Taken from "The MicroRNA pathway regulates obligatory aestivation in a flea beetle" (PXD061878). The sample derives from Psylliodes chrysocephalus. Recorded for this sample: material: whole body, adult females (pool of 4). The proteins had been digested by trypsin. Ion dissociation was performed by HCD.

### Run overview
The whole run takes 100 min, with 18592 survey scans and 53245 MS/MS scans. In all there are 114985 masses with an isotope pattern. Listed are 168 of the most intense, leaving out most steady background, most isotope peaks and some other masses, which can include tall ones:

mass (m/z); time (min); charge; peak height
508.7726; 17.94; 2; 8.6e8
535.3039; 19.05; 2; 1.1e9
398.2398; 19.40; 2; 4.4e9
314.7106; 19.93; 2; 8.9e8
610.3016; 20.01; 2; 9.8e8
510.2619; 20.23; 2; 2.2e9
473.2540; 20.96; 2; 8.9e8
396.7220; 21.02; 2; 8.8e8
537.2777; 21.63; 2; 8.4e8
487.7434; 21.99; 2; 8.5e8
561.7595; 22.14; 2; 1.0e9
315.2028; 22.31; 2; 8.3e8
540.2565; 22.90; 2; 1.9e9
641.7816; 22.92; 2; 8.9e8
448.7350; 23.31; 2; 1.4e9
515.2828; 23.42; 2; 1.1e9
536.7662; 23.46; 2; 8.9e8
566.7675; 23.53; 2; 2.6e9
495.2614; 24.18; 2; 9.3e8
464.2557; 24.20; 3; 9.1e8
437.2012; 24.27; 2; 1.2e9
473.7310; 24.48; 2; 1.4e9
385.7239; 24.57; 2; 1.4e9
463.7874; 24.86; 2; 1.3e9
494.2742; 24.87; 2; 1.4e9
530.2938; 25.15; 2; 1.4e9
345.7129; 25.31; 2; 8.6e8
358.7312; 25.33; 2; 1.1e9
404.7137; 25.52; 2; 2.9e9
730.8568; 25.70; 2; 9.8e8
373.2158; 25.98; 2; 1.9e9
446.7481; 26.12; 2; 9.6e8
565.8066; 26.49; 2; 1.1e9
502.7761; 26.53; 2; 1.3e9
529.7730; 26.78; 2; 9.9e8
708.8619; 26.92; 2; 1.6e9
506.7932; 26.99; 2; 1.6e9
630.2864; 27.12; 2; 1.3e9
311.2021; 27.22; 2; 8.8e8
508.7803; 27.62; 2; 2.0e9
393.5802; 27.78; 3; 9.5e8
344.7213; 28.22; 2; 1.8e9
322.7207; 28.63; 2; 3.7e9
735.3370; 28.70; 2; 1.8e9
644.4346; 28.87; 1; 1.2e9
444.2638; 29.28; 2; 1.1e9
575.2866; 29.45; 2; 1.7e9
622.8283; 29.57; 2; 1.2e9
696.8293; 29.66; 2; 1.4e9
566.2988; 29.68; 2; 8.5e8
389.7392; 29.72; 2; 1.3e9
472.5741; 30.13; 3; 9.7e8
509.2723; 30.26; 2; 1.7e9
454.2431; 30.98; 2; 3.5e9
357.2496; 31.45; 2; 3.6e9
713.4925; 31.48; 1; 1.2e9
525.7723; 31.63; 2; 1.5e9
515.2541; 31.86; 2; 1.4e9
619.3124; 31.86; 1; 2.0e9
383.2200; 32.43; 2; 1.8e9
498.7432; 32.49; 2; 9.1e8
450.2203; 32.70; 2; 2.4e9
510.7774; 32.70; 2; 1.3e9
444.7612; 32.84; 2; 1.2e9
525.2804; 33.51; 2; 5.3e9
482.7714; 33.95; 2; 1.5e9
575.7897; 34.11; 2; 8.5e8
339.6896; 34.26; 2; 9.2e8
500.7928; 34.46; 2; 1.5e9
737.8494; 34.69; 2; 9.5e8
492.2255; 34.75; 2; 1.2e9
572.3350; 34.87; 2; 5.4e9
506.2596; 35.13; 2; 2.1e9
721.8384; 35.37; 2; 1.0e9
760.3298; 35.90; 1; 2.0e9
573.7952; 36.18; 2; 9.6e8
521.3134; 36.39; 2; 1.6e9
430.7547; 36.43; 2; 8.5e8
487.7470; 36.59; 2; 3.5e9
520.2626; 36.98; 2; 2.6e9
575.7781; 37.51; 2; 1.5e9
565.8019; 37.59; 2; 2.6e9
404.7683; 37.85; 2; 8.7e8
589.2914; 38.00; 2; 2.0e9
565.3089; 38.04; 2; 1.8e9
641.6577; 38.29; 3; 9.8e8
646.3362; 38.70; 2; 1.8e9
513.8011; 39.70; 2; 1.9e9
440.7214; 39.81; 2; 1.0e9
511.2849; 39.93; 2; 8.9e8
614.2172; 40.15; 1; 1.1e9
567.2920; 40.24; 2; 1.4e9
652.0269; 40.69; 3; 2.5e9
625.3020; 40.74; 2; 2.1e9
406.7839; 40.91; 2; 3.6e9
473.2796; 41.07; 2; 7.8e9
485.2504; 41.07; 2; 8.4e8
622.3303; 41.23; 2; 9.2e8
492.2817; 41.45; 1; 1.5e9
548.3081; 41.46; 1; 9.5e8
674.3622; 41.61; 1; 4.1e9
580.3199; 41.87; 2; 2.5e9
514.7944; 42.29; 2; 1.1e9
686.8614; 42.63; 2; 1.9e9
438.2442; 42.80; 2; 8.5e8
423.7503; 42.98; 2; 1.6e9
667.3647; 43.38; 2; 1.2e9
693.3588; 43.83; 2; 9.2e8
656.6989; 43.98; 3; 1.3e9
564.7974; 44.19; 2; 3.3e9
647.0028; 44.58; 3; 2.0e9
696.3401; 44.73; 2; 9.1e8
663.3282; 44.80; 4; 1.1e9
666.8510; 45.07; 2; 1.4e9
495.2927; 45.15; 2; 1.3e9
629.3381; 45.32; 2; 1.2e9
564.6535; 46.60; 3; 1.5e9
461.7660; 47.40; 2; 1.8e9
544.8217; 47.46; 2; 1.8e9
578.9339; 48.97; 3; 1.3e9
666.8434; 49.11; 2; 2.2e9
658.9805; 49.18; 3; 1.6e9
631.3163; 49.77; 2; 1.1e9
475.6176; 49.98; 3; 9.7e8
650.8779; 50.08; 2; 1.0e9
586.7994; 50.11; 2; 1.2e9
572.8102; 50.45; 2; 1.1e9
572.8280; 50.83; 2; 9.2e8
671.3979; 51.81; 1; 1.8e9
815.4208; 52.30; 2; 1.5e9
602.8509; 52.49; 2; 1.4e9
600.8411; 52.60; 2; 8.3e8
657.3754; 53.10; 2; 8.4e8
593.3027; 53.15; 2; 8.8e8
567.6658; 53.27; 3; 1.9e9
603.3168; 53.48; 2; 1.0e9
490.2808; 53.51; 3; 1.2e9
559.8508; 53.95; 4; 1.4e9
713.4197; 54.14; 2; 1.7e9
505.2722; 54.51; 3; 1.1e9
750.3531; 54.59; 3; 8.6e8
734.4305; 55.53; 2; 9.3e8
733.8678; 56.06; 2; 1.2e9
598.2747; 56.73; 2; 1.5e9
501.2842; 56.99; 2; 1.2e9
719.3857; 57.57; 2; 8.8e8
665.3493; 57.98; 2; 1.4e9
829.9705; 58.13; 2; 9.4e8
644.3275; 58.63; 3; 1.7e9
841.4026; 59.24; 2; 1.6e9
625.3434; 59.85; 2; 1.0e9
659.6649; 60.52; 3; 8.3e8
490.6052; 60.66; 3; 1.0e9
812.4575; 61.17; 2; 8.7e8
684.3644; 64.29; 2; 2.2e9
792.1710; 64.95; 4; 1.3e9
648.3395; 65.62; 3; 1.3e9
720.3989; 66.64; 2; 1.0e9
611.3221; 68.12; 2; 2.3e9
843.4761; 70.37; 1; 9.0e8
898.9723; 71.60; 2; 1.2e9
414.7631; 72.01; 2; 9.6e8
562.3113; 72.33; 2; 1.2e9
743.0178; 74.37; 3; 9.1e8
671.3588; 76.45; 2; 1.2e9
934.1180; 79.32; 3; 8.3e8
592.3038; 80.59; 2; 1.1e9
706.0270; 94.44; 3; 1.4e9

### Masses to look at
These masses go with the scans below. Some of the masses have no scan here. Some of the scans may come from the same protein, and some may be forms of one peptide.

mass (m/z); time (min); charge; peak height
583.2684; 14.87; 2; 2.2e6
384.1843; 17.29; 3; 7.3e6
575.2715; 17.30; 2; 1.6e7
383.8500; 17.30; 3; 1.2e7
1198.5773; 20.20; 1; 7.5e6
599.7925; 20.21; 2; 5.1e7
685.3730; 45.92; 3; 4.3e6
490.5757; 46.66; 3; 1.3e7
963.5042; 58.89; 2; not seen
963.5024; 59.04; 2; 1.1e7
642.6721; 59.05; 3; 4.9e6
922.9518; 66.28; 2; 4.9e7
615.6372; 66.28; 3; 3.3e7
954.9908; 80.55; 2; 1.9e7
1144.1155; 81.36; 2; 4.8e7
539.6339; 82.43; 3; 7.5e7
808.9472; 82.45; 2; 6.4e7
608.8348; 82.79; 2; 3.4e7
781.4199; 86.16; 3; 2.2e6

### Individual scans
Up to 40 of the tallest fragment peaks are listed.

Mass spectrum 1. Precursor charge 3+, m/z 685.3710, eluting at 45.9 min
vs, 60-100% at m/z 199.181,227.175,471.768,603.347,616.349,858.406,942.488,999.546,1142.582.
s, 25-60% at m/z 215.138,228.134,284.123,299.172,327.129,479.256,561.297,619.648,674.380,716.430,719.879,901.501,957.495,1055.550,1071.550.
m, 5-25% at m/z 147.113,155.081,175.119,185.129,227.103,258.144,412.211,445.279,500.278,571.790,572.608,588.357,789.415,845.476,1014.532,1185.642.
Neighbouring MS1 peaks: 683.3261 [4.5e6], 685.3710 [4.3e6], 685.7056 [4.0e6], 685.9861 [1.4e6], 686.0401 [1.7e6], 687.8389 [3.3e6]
Fragment ions: 147.113 [y1 +K], 445.279 [y4 +AVQ], 603.347 [y6 +SA], 716.430 [y7 +I], 845.476 [y8 +E], 471.768 [y9²⁺ +P], 999.546 [y10 +G], 500.278 [y10²⁺], 719.879 [y15²⁺], 616.349 [b5], 1055.550 [b10], 258.144 [y2-NH3], 588.357 [a5], 228.134 [internal GIG], 284.123 [internal GPE], 299.172 [internal AVQ], 327.129 [internal PGDG]
Peptide: KC[Carbamidomethyl]TIIPGDGIGPEISAAVQK
Confidence in the match: 0.90
From: Isocitrate dehydrogenase [NAD] subunit, mitochondrial (PSYICH_LOCUS1869, A0A9P0CB02)

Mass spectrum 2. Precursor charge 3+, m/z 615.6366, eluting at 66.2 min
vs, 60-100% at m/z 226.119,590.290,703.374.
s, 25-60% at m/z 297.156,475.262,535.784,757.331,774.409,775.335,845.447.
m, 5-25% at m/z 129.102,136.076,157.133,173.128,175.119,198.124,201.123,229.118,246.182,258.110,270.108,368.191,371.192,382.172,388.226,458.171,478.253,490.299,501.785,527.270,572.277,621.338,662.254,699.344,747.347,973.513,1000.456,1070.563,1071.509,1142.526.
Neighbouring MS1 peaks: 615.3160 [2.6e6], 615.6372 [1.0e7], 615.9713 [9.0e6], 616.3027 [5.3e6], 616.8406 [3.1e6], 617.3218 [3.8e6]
Fragment ions: 175.119 [y1 +R], 388.226 [y3 +VN], 475.262 [y4 +S], 590.290 [y5 +D], 703.374 [y6 +I], 774.409 [y7 +A], 845.447 [y8 +A], 973.513 [y9 +Q], 1070.563 [y10 +P], 535.784 [y10²⁺], 270.108 [b3 +GPD], 458.171 [b5 +GM], 662.254 [b7 +FG], 1000.456 [b10 +IPQ], 1142.526 [b12 +AA], 572.277 [y5-H2O], 478.253 [y9-H2O²⁺], 527.270 [y10-NH3²⁺], 757.331 [b8-H2O], 198.124 [internal PQ-CO], 201.123 [internal ID-CO], 226.119 [internal PQ], 229.118 [internal ID], 297.156 [internal PQA], 368.191 [internal PQAA], 371.192 [internal AAID]
Peptide: GPDGMFGIPQAAIDSVNR
Confidence in the match: 0.99
From: Isocitrate dehydrogenase [NAD] subunit, mitochondrial (PSYICH_LOCUS1869, A0A9P0CB02)

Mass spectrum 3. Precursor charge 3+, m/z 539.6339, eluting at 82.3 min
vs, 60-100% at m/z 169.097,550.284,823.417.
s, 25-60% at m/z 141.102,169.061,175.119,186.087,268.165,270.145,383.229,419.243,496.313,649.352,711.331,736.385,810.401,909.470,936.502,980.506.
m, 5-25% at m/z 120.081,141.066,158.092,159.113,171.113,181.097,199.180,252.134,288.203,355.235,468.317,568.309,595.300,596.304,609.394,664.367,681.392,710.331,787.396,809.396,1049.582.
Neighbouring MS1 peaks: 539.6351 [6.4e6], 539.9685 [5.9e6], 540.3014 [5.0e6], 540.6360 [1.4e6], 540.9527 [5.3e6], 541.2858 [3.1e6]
Fragment ions: 175.119 [y1 +R], 288.203 [y2 +L], 419.243 [y3 +M], 550.284 [y4 +M], 649.352 [y5 +V], 736.385 [y6 +S], 823.417 [y7 +S], 936.502 [y8 +L], 1049.582 [y9 +L], 186.087 [b2 +AN], 568.309 [b6], 681.392 [b7 +L], 169.061 [b2-NH3], 664.367 [b7-NH3], 158.092 [a2], 252.134 [internal PTA-H2O], 270.145 [internal PTA], 383.229 [internal PTAL], 496.313 [internal PTALL], 609.394 [internal PTALLL]
Peptide: ANPTALLLSSVMMLR
Confidence in the match: 0.99
From: Isocitrate dehydrogenase [NAD] subunit, mitochondrial (PSYICH_LOCUS1869, A0A9P0CB02)

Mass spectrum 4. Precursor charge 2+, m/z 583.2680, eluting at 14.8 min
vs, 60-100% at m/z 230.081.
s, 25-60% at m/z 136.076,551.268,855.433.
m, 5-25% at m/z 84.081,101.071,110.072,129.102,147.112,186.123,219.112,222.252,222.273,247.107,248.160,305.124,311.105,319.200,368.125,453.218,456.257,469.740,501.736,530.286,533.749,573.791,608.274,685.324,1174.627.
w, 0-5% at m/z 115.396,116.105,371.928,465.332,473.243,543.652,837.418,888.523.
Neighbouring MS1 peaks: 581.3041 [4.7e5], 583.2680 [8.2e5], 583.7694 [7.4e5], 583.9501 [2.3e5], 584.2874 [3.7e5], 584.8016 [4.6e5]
Fragment ions: 147.112 [y1 +K], 248.160 [y2 +T], 319.200 [y3 +A], 456.257 [y4 +H], 685.324 [y6 +ND], 855.433 [y8 +GL], 501.736 [y9²⁺ +M[Oxidation]], 311.105 [b2 +YM[Oxidation]], 368.125 [b3 +G], 129.102 [y1-H2O], 837.418 [y8-H2O], 469.740 [y9-CH4SO²⁺], 247.107 [b2-CH4SO], 551.268 [p-CH4SO²⁺], 84.081 [imm K-NH3], 110.072 [imm H], 136.076 [imm Y]
Peptide: YM[Oxidation]GLNDHATK
Confidence in the match: 0.99
From: Isocitrate dehydrogenase [NAD] subunit, mitochondrial (PSYICH_LOCUS1869, A0A9P0CB02)

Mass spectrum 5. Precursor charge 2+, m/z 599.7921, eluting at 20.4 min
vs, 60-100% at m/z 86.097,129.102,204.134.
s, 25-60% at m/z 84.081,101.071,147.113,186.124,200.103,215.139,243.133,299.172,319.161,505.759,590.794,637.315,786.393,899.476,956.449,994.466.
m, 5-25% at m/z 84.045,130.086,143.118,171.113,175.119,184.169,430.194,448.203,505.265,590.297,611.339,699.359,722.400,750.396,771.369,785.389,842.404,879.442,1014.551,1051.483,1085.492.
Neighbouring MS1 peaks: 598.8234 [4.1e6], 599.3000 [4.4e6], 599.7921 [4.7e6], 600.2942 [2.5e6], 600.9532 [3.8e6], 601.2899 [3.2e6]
Fragment ions: 147.113 [y1 +K], 611.339 [y5], 771.369 [y6 +C[Carbamidomethyl]], 842.404 [y7 +A], 956.449 [y8 +N], 1085.492 [y9 +E], 243.133 [b2 +IE], 129.102 [y1-H2O], 130.086 [y1-NH3], 215.139 [a2], 84.045 [imm E-H2O], 84.081 [imm K-NH3], 86.097 [imm L/I]
Peptide: IENAC[Carbamidomethyl]YSTIK
Confidence in the match: 0.99
From: Isocitrate dehydrogenase [NAD] subunit, mitochondrial (PSYICH_LOCUS1869, A0A9P0CB02)

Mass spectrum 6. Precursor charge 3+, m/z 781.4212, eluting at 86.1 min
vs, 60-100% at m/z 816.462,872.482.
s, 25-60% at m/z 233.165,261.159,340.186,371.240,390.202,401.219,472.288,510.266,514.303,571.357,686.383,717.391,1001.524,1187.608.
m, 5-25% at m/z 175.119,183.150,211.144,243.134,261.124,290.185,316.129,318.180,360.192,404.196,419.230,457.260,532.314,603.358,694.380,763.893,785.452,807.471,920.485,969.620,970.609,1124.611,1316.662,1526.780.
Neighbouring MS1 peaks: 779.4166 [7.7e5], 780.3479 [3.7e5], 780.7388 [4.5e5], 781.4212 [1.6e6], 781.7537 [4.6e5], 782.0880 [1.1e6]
Fragment ions: 175.119 [y1 +R], 371.240 [y3 +PV], 472.288 [y4 +T], 571.357 [y5 +V], 686.383 [y6 +D], 785.452 [y7 +V], 872.482 [y8 +S], 1001.524 [y9 +E], 1187.608 [y10 +W], 1316.662 [y11 +E], 1526.780 [y13 +PI], 763.893 [y13²⁺], 318.180 [b2 +[Carbamidomethyl]-IF], 419.230 [b3 +T], 532.314 [b4 +I], 603.358 [b5 +A], 717.391 [b6 +N], 816.462 [b7 +V], 401.219 [b3-H2O], 514.303 [b4-H2O], 290.185 [a2], 183.150 [internal PI-CO], 211.144 [internal PI], 243.134 [internal IE], 316.129 [internal EW], 340.186 [internal PIE]
Peptide: [Carbamidomethyl]-IFTIANVPIEWESVDVTPVR
Confidence in the match: 0.70
Other candidates: anything else (0.30)
From: Isocitrate dehydrogenase [NAD] subunit, mitochondrial (PSYICH_LOCUS1869, A0A9P0CB02), if the peptide is right

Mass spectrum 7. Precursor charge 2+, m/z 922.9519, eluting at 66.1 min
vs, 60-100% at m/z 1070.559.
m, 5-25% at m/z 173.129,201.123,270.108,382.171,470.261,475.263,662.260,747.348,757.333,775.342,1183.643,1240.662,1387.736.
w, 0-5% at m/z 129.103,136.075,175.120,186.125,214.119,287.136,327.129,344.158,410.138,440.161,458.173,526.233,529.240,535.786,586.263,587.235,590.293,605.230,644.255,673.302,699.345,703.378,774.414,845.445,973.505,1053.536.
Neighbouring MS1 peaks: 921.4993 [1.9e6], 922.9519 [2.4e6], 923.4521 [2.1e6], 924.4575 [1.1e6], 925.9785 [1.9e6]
The same neutral mass as scan 2, in a different charge state and at about the same time. Recurring here: that scan's y4, y5, y6, y7, y8, y9, y10 and y10²⁺.
Fragment ions: 175.120 [y1 +R], 475.263 [y4 +SVN], 590.293 [y5 +D], 703.378 [y6 +I], 774.414 [y7 +A], 845.445 [y8 +A], 973.505 [y9 +Q], 1070.559 [y10 +P], 535.786 [y10²⁺], 1183.643 [y11 +I], 1240.662 [y12 +G], 1387.736 [y13 +F], 270.108 [b3 +GPD], 327.129 [b4 +G], 458.173 [b5 +M], 605.230 [b6 +F], 662.260 [b7 +G], 775.342 [b8 +I], 1053.536 [y10-NH3], 440.161 [b5-H2O], 587.235 [b6-H2O], 644.255 [b7-H2O], 757.333 [b8-H2O], 747.348 [a8], 186.125 [internal VN-CO], 214.119 [internal VN]
Peptide: GPDGMFGIPQAAIDSVNR
Confidence in the match: 0.99
From: Isocitrate dehydrogenase [NAD] subunit, mitochondrial (PSYICH_LOCUS1869, A0A9P0CB02)

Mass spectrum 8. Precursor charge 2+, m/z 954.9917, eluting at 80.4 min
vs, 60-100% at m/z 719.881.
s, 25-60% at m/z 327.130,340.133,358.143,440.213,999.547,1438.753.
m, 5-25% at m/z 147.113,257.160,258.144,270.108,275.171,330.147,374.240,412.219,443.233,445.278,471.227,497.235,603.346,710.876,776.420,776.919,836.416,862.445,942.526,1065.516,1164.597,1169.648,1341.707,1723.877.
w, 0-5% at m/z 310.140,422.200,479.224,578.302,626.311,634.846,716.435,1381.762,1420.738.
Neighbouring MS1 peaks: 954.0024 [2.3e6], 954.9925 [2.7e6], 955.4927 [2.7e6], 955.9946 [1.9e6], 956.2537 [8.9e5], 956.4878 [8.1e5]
Relative to scan 1, the neutral mass is about 145.12 Da lighter. Shared peaks include scan 1's y1, y4, y6, y7, y10 and y15²⁺. Moved by the same mass: that scan's b5 to 471.227 (b4 here).
Fragment ions: 147.113 [y1 +K], 275.171 [y2 +Q], 374.240 [y3 +V], 445.278 [y4 +A], 603.346 [y6 +SA], 716.435 [y7 +I], 942.526 [y9 +PE], 999.547 [y10 +G], 1169.648 [y12 +GI], 1341.707 [y14 +GD], 1438.753 [y15 +P], 719.881 [y15²⁺], 776.420 [y16²⁺ +I], 358.143 [b3 +C[Pyro-carbamidomethyl]TI], 471.227 [b4 +I], 257.160 [y2-H2O], 258.144 [y2-NH3], 1420.738 [y15-H2O], 710.876 [y15-H2O²⁺], 340.133 [b3-H2O], 330.147 [a3], 443.233 [a4], 270.108 [internal PGD], 327.130 [internal PGDG], 440.213 [internal PGDGI], 497.235 [internal PGDGIG], 776.919 [y16²⁺ M+1]
Peptide: C[Pyro-carbamidomethyl]TIIPGDGIGPEISAAVQK
Confidence in the match: 0.70
Other candidates: anything else (0.30)
From: Isocitrate dehydrogenase [NAD] subunit, mitochondrial (PSYICH_LOCUS1869, A0A9P0CB02), if the peptide is right

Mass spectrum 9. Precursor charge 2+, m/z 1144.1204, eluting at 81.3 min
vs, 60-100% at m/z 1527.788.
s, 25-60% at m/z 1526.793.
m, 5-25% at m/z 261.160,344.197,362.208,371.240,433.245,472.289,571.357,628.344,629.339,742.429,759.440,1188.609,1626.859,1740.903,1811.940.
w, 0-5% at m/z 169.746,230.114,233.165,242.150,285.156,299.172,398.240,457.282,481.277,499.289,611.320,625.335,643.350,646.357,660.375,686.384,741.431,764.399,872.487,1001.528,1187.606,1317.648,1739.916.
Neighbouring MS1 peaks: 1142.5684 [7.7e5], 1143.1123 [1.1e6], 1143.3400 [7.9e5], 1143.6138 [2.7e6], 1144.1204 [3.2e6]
Fragment ions: 371.240 [y3 +PVR], 472.289 [y4 +T], 571.357 [y5 +V], 686.384 [y6 +D], 872.487 [y8 +SV], 1001.528 [y9 +E], 1187.606 [y10 +W], 1526.793 [y13 +PIE], 261.160 [b2 +IF], 362.208 [b3 +T], 660.375 [b6 +IAN], 759.440 [b7 +V], 344.197 [b3-H2O], 457.282 [b4-H2O], 643.350 [b6-NH3], 741.431 [b7-H2O], 233.165 [a2], 285.156 [internal ANV], 299.172 [internal IAN], 398.240 [internal IANV], 433.245 [internal FTIA], 742.429 [b7-H2O M+1], 1188.609 [y10 M+1], 1527.788 [y13 M+1]
Peptide: IFTIANVPIEWESVDVTPVR via the M+2 peak
Confidence in the match: 0.99
From: Isocitrate dehydrogenase [NAD] subunit, mitochondrial (PSYICH_LOCUS1869, A0A9P0CB02)

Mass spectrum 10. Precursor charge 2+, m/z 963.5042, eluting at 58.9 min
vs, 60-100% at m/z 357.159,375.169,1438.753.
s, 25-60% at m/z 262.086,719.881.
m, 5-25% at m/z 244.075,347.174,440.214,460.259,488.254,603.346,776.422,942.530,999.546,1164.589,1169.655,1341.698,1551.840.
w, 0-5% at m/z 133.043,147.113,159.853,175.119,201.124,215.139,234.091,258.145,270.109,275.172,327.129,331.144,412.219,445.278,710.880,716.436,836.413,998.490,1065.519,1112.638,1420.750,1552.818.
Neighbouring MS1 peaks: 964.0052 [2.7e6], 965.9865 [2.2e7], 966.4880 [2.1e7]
Relative to scan 1, this peptide measures about 128.10 Da lighter. Shared peaks include scan 1's y1, y4, y6, y7, y10 and y15²⁺. Moved by the same mass: scan 1's b5 to 488.254 (b4 here).
Fragment ions: 147.113 [y1 +K], 275.172 [y2 +Q], 445.278 [y4 +AV], 603.346 [y6 +SA], 716.436 [y7 +I], 942.530 [y9 +PE], 999.546 [y10 +G], 1112.638 [y11 +I], 1169.655 [y12 +G], 1341.698 [y14 +GD], 1438.753 [y15 +P], 719.881 [y15²⁺], 1551.840 [y16 +I], 776.422 [y16²⁺], 262.086 [b2 +C[Carbamidomethyl]T], 375.169 [b3 +I], 488.254 [b4 +I], 258.145 [y2-NH3], 1420.750 [y15-H2O], 710.880 [y15-H2O²⁺], 244.075 [b2-H2O], 357.159 [b3-H2O], 133.043 [a1], 234.091 [a2], 347.174 [a3], 460.259 [a4], 201.124 [internal IS], 215.139 [internal TI], 270.109 [internal PGD], 327.129 [internal PGDG], 440.214 [internal PGDGI]
Peptide: C[Carbamidomethyl]TIIPGDGIGPEISAAVQK
Confidence in the match: 0.99
From: Isocitrate dehydrogenase [NAD] subunit, mitochondrial (PSYICH_LOCUS1869, A0A9P0CB02)

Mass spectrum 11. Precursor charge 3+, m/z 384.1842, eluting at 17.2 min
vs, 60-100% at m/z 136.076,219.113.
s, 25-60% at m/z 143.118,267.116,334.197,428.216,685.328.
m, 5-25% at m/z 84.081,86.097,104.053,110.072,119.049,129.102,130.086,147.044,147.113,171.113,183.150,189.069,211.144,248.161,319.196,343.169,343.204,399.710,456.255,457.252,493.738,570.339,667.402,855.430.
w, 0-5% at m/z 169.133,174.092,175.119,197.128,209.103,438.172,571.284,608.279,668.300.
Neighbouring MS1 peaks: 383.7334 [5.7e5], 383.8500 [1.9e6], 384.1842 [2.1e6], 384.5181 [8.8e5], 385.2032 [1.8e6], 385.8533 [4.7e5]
Fragment ions: 147.113 [y1 +K], 248.161 [y2 +T], 319.196 [y3 +A], 456.255 [y4 +H], 571.284 [y5 +D], 685.328 [y6 +N], 343.169 [y6²⁺], 399.710 [y7²⁺ +L], 855.430 [y8 +G], 428.216 [y8²⁺], 493.738 [y9²⁺ +M], 129.102 [y1-H2O], 130.086 [y1-NH3], 668.300 [y6-NH3], 267.116 [a2], 143.118 [internal GL-CO], 171.113 [internal GL], 189.069 [internal MG], 209.103 [internal HA], 438.172 [internal NDHA], 84.081 [imm K-NH3], 86.097 [imm L/I], 104.053 [imm M], 110.072 [imm H], 136.076 [imm Y]
Peptide: YMGLNDHATK via the M+1 peak
Confidence in the match: 0.99
From: Isocitrate dehydrogenase [NAD] subunit, mitochondrial (PSYICH_LOCUS1869, A0A9P0CB02)

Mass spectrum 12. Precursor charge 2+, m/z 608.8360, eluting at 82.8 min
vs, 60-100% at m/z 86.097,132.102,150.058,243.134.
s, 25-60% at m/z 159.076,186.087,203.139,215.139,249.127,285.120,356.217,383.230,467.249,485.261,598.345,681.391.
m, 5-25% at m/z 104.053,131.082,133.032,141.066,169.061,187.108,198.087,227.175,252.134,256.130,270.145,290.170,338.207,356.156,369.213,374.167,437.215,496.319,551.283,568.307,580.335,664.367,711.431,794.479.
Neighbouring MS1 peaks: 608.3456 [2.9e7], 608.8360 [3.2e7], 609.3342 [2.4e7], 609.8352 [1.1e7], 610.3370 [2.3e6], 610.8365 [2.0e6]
Compared with scan 3, this peptide measures about 400.22 Da lighter. Shared peaks include scan 3's b2, b6 and b7. Moved by the same mass: that scan's y4 to 150.058 (y1 here), y5 to 249.127 (y2 here).
Fragment ions: 150.058 [y1 +M], 249.127 [y2 +V], 186.087 [b2 +AN], 568.307 [b6], 681.391 [b7 +L], 794.479 [b8 +L], 169.061 [b2-NH3], 437.215 [b5-H2O], 551.283 [b6-NH3], 664.367 [b7-NH3], 252.134 [internal PTA-H2O], 270.145 [internal PTA], 383.230 [internal PTAL], 86.097 [imm L/I], 104.053 [imm M]
Peptide: ANPTALLLSSVM
Confidence in the match: 0.99
From: Isocitrate dehydrogenase [NAD] subunit, mitochondrial (PSYICH_LOCUS1869, A0A9P0CB02)

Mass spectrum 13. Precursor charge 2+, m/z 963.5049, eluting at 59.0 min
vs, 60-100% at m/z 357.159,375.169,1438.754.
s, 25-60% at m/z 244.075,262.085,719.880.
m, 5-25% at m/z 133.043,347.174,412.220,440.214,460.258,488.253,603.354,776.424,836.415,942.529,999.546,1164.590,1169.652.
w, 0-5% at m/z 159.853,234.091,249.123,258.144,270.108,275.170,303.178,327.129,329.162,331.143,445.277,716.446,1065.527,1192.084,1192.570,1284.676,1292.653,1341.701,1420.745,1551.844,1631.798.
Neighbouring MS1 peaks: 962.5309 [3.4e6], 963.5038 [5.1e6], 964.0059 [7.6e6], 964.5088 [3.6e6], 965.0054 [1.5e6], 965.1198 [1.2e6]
Same precursor as scan 10 and at about the same time. Shared peaks include that scan's y9, y10, y12, y14, y15, y15²⁺, y16 and y16²⁺.
Fragment ions: 275.170 [y2 +QK], 445.277 [y4 +AV], 942.529 [y9], 999.546 [y10 +G], 1169.652 [y12 +GI], 1284.676 [y13 +D], 1341.701 [y14 +G], 1438.754 [y15 +P], 719.880 [y15²⁺], 1551.844 [y16 +I], 776.424 [y16²⁺], 262.085 [b2 +C[Carbamidomethyl]T], 375.169 [b3 +I], 488.253 [b4 +I], 258.144 [y2-NH3], 1420.745 [y15-H2O], 244.075 [b2-H2O], 357.159 [b3-H2O], 1192.570 [b12-H2O], 133.043 [a1], 234.091 [a2], 347.174 [a3], 460.258 [a4], 270.108 [internal PGD], 327.129 [internal PGDG], 440.214 [internal PGDGI]
Peptide: C[Carbamidomethyl]TIIPGDGIGPEISAAVQK
Confidence in the match: 0.99
From: Isocitrate dehydrogenase [NAD] subunit, mitochondrial (PSYICH_LOCUS1869, A0A9P0CB02)

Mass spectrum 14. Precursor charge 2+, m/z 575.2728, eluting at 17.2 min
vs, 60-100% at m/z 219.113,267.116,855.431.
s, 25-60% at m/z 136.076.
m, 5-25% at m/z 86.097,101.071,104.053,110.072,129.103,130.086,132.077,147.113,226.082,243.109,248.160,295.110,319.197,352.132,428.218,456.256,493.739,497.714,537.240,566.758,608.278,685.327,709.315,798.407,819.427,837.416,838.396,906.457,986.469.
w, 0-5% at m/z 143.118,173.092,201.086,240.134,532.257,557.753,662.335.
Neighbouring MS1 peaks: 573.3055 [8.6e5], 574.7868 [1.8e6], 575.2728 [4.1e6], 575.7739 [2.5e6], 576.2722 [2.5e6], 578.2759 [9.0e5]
Relative to scan 4, the neutral mass is about 15.99 Da lighter. Shared peaks include scan 4's y1, y2, y3, y4, y6 and y8. Shifted by that mass, divided by the ion's charge: scan 4's b2 to 295.110, b3 to 352.132, y9²⁺ to 493.739.
Fragment ions: 147.113 [y1 +K], 248.160 [y2 +T], 319.197 [y3 +A], 456.256 [y4 +H], 685.327 [y6 +ND], 798.407 [y7 +L], 855.431 [y8 +G], 428.218 [y8²⁺], 986.469 [y9 +M], 493.739 [y9²⁺], 295.110 [b2 +YM], 352.132 [b3 +G], 129.103 [y1-H2O], 130.086 [y1-NH3], 837.416 [y8-H2O], 838.396 [y8-NH3], 267.116 [a2], 566.758 [p-NH3²⁺], 173.092 [internal AT], 86.097 [imm L/I], 104.053 [imm M], 110.072 [imm H], 136.076 [imm Y]
Peptide: YMGLNDHATK
Confidence in the match: 0.99
From: Isocitrate dehydrogenase [NAD] subunit, mitochondrial (PSYICH_LOCUS1869, A0A9P0CB02)

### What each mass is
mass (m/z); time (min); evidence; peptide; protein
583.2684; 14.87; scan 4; YM[Oxidation]GLNDHATK; Isocitrate dehydrogenase [NAD] subunit, mitochondrial (A0A9P0CB02)
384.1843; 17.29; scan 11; YMGLNDHATK via the M+1 peak; Isocitrate dehydrogenase [NAD] subunit, mitochondrial (A0A9P0CB02)
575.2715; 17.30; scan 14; YMGLNDHATK; Isocitrate dehydrogenase [NAD] subunit, mitochondrial (A0A9P0CB02)
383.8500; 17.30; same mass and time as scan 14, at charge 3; YMGLNDHATK; Isocitrate dehydrogenase [NAD] subunit, mitochondrial (A0A9P0CB02)
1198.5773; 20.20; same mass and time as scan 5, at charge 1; IENAC[Carbamidomethyl]YSTIK; Isocitrate dehydrogenase [NAD] subunit, mitochondrial (A0A9P0CB02)
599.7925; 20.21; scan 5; IENAC[Carbamidomethyl]YSTIK; Isocitrate dehydrogenase [NAD] subunit, mitochondrial (A0A9P0CB02)
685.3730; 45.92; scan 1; KC[Carbamidomethyl]TIIPGDGIGPEISAAVQK; Isocitrate dehydrogenase [NAD] subunit, mitochondrial (A0A9P0CB02)
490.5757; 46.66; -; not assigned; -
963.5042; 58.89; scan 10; C[Carbamidomethyl]TIIPGDGIGPEISAAVQK; Isocitrate dehydrogenase [NAD] subunit, mitochondrial (A0A9P0CB02)
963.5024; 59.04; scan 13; C[Carbamidomethyl]TIIPGDGIGPEISAAVQK; Isocitrate dehydrogenase [NAD] subunit, mitochondrial (A0A9P0CB02)
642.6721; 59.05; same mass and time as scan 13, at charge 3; C[Carbamidomethyl]TIIPGDGIGPEISAAVQK; Isocitrate dehydrogenase [NAD] subunit, mitochondrial (A0A9P0CB02)
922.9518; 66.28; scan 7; GPDGMFGIPQAAIDSVNR; Isocitrate dehydrogenase [NAD] subunit, mitochondrial (A0A9P0CB02)
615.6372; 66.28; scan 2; GPDGMFGIPQAAIDSVNR; Isocitrate dehydrogenase [NAD] subunit, mitochondrial (A0A9P0CB02)
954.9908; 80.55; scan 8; C[Pyro-carbamidomethyl]TIIPGDGIGPEISAAVQK (uncertain); Isocitrate dehydrogenase [NAD] subunit, mitochondrial (A0A9P0CB02), if the peptide is right
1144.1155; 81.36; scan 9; IFTIANVPIEWESVDVTPVR via the M+2 peak; Isocitrate dehydrogenase [NAD] subunit, mitochondrial (A0A9P0CB02)
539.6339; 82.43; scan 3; ANPTALLLSSVMMLR; Isocitrate dehydrogenase [NAD] subunit, mitochondrial (A0A9P0CB02)
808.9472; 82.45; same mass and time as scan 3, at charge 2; ANPTALLLSSVMMLR; Isocitrate dehydrogenase [NAD] subunit, mitochondrial (A0A9P0CB02)
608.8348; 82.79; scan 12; ANPTALLLSSVM; Isocitrate dehydrogenase [NAD] subunit, mitochondrial (A0A9P0CB02)
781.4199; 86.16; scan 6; [Carbamidomethyl]-IFTIANVPIEWESVDVTPVR (uncertain); Isocitrate dehydrogenase [NAD] subunit, mitochondrial (A0A9P0CB02), if the peptide is right

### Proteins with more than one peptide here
- Scans 1, 2, 3, 4, 5, 7, 9, 10, 11, 12, 13 and 14: 8 peptides of Isocitrate dehydrogenase [NAD] subunit, mitochondrial (PSYICH_LOCUS1869, A0A9P0CB02). These scans cover residues 55-112 and 323-357 of its 386 residues. Scans 6 and 8 may belong here too.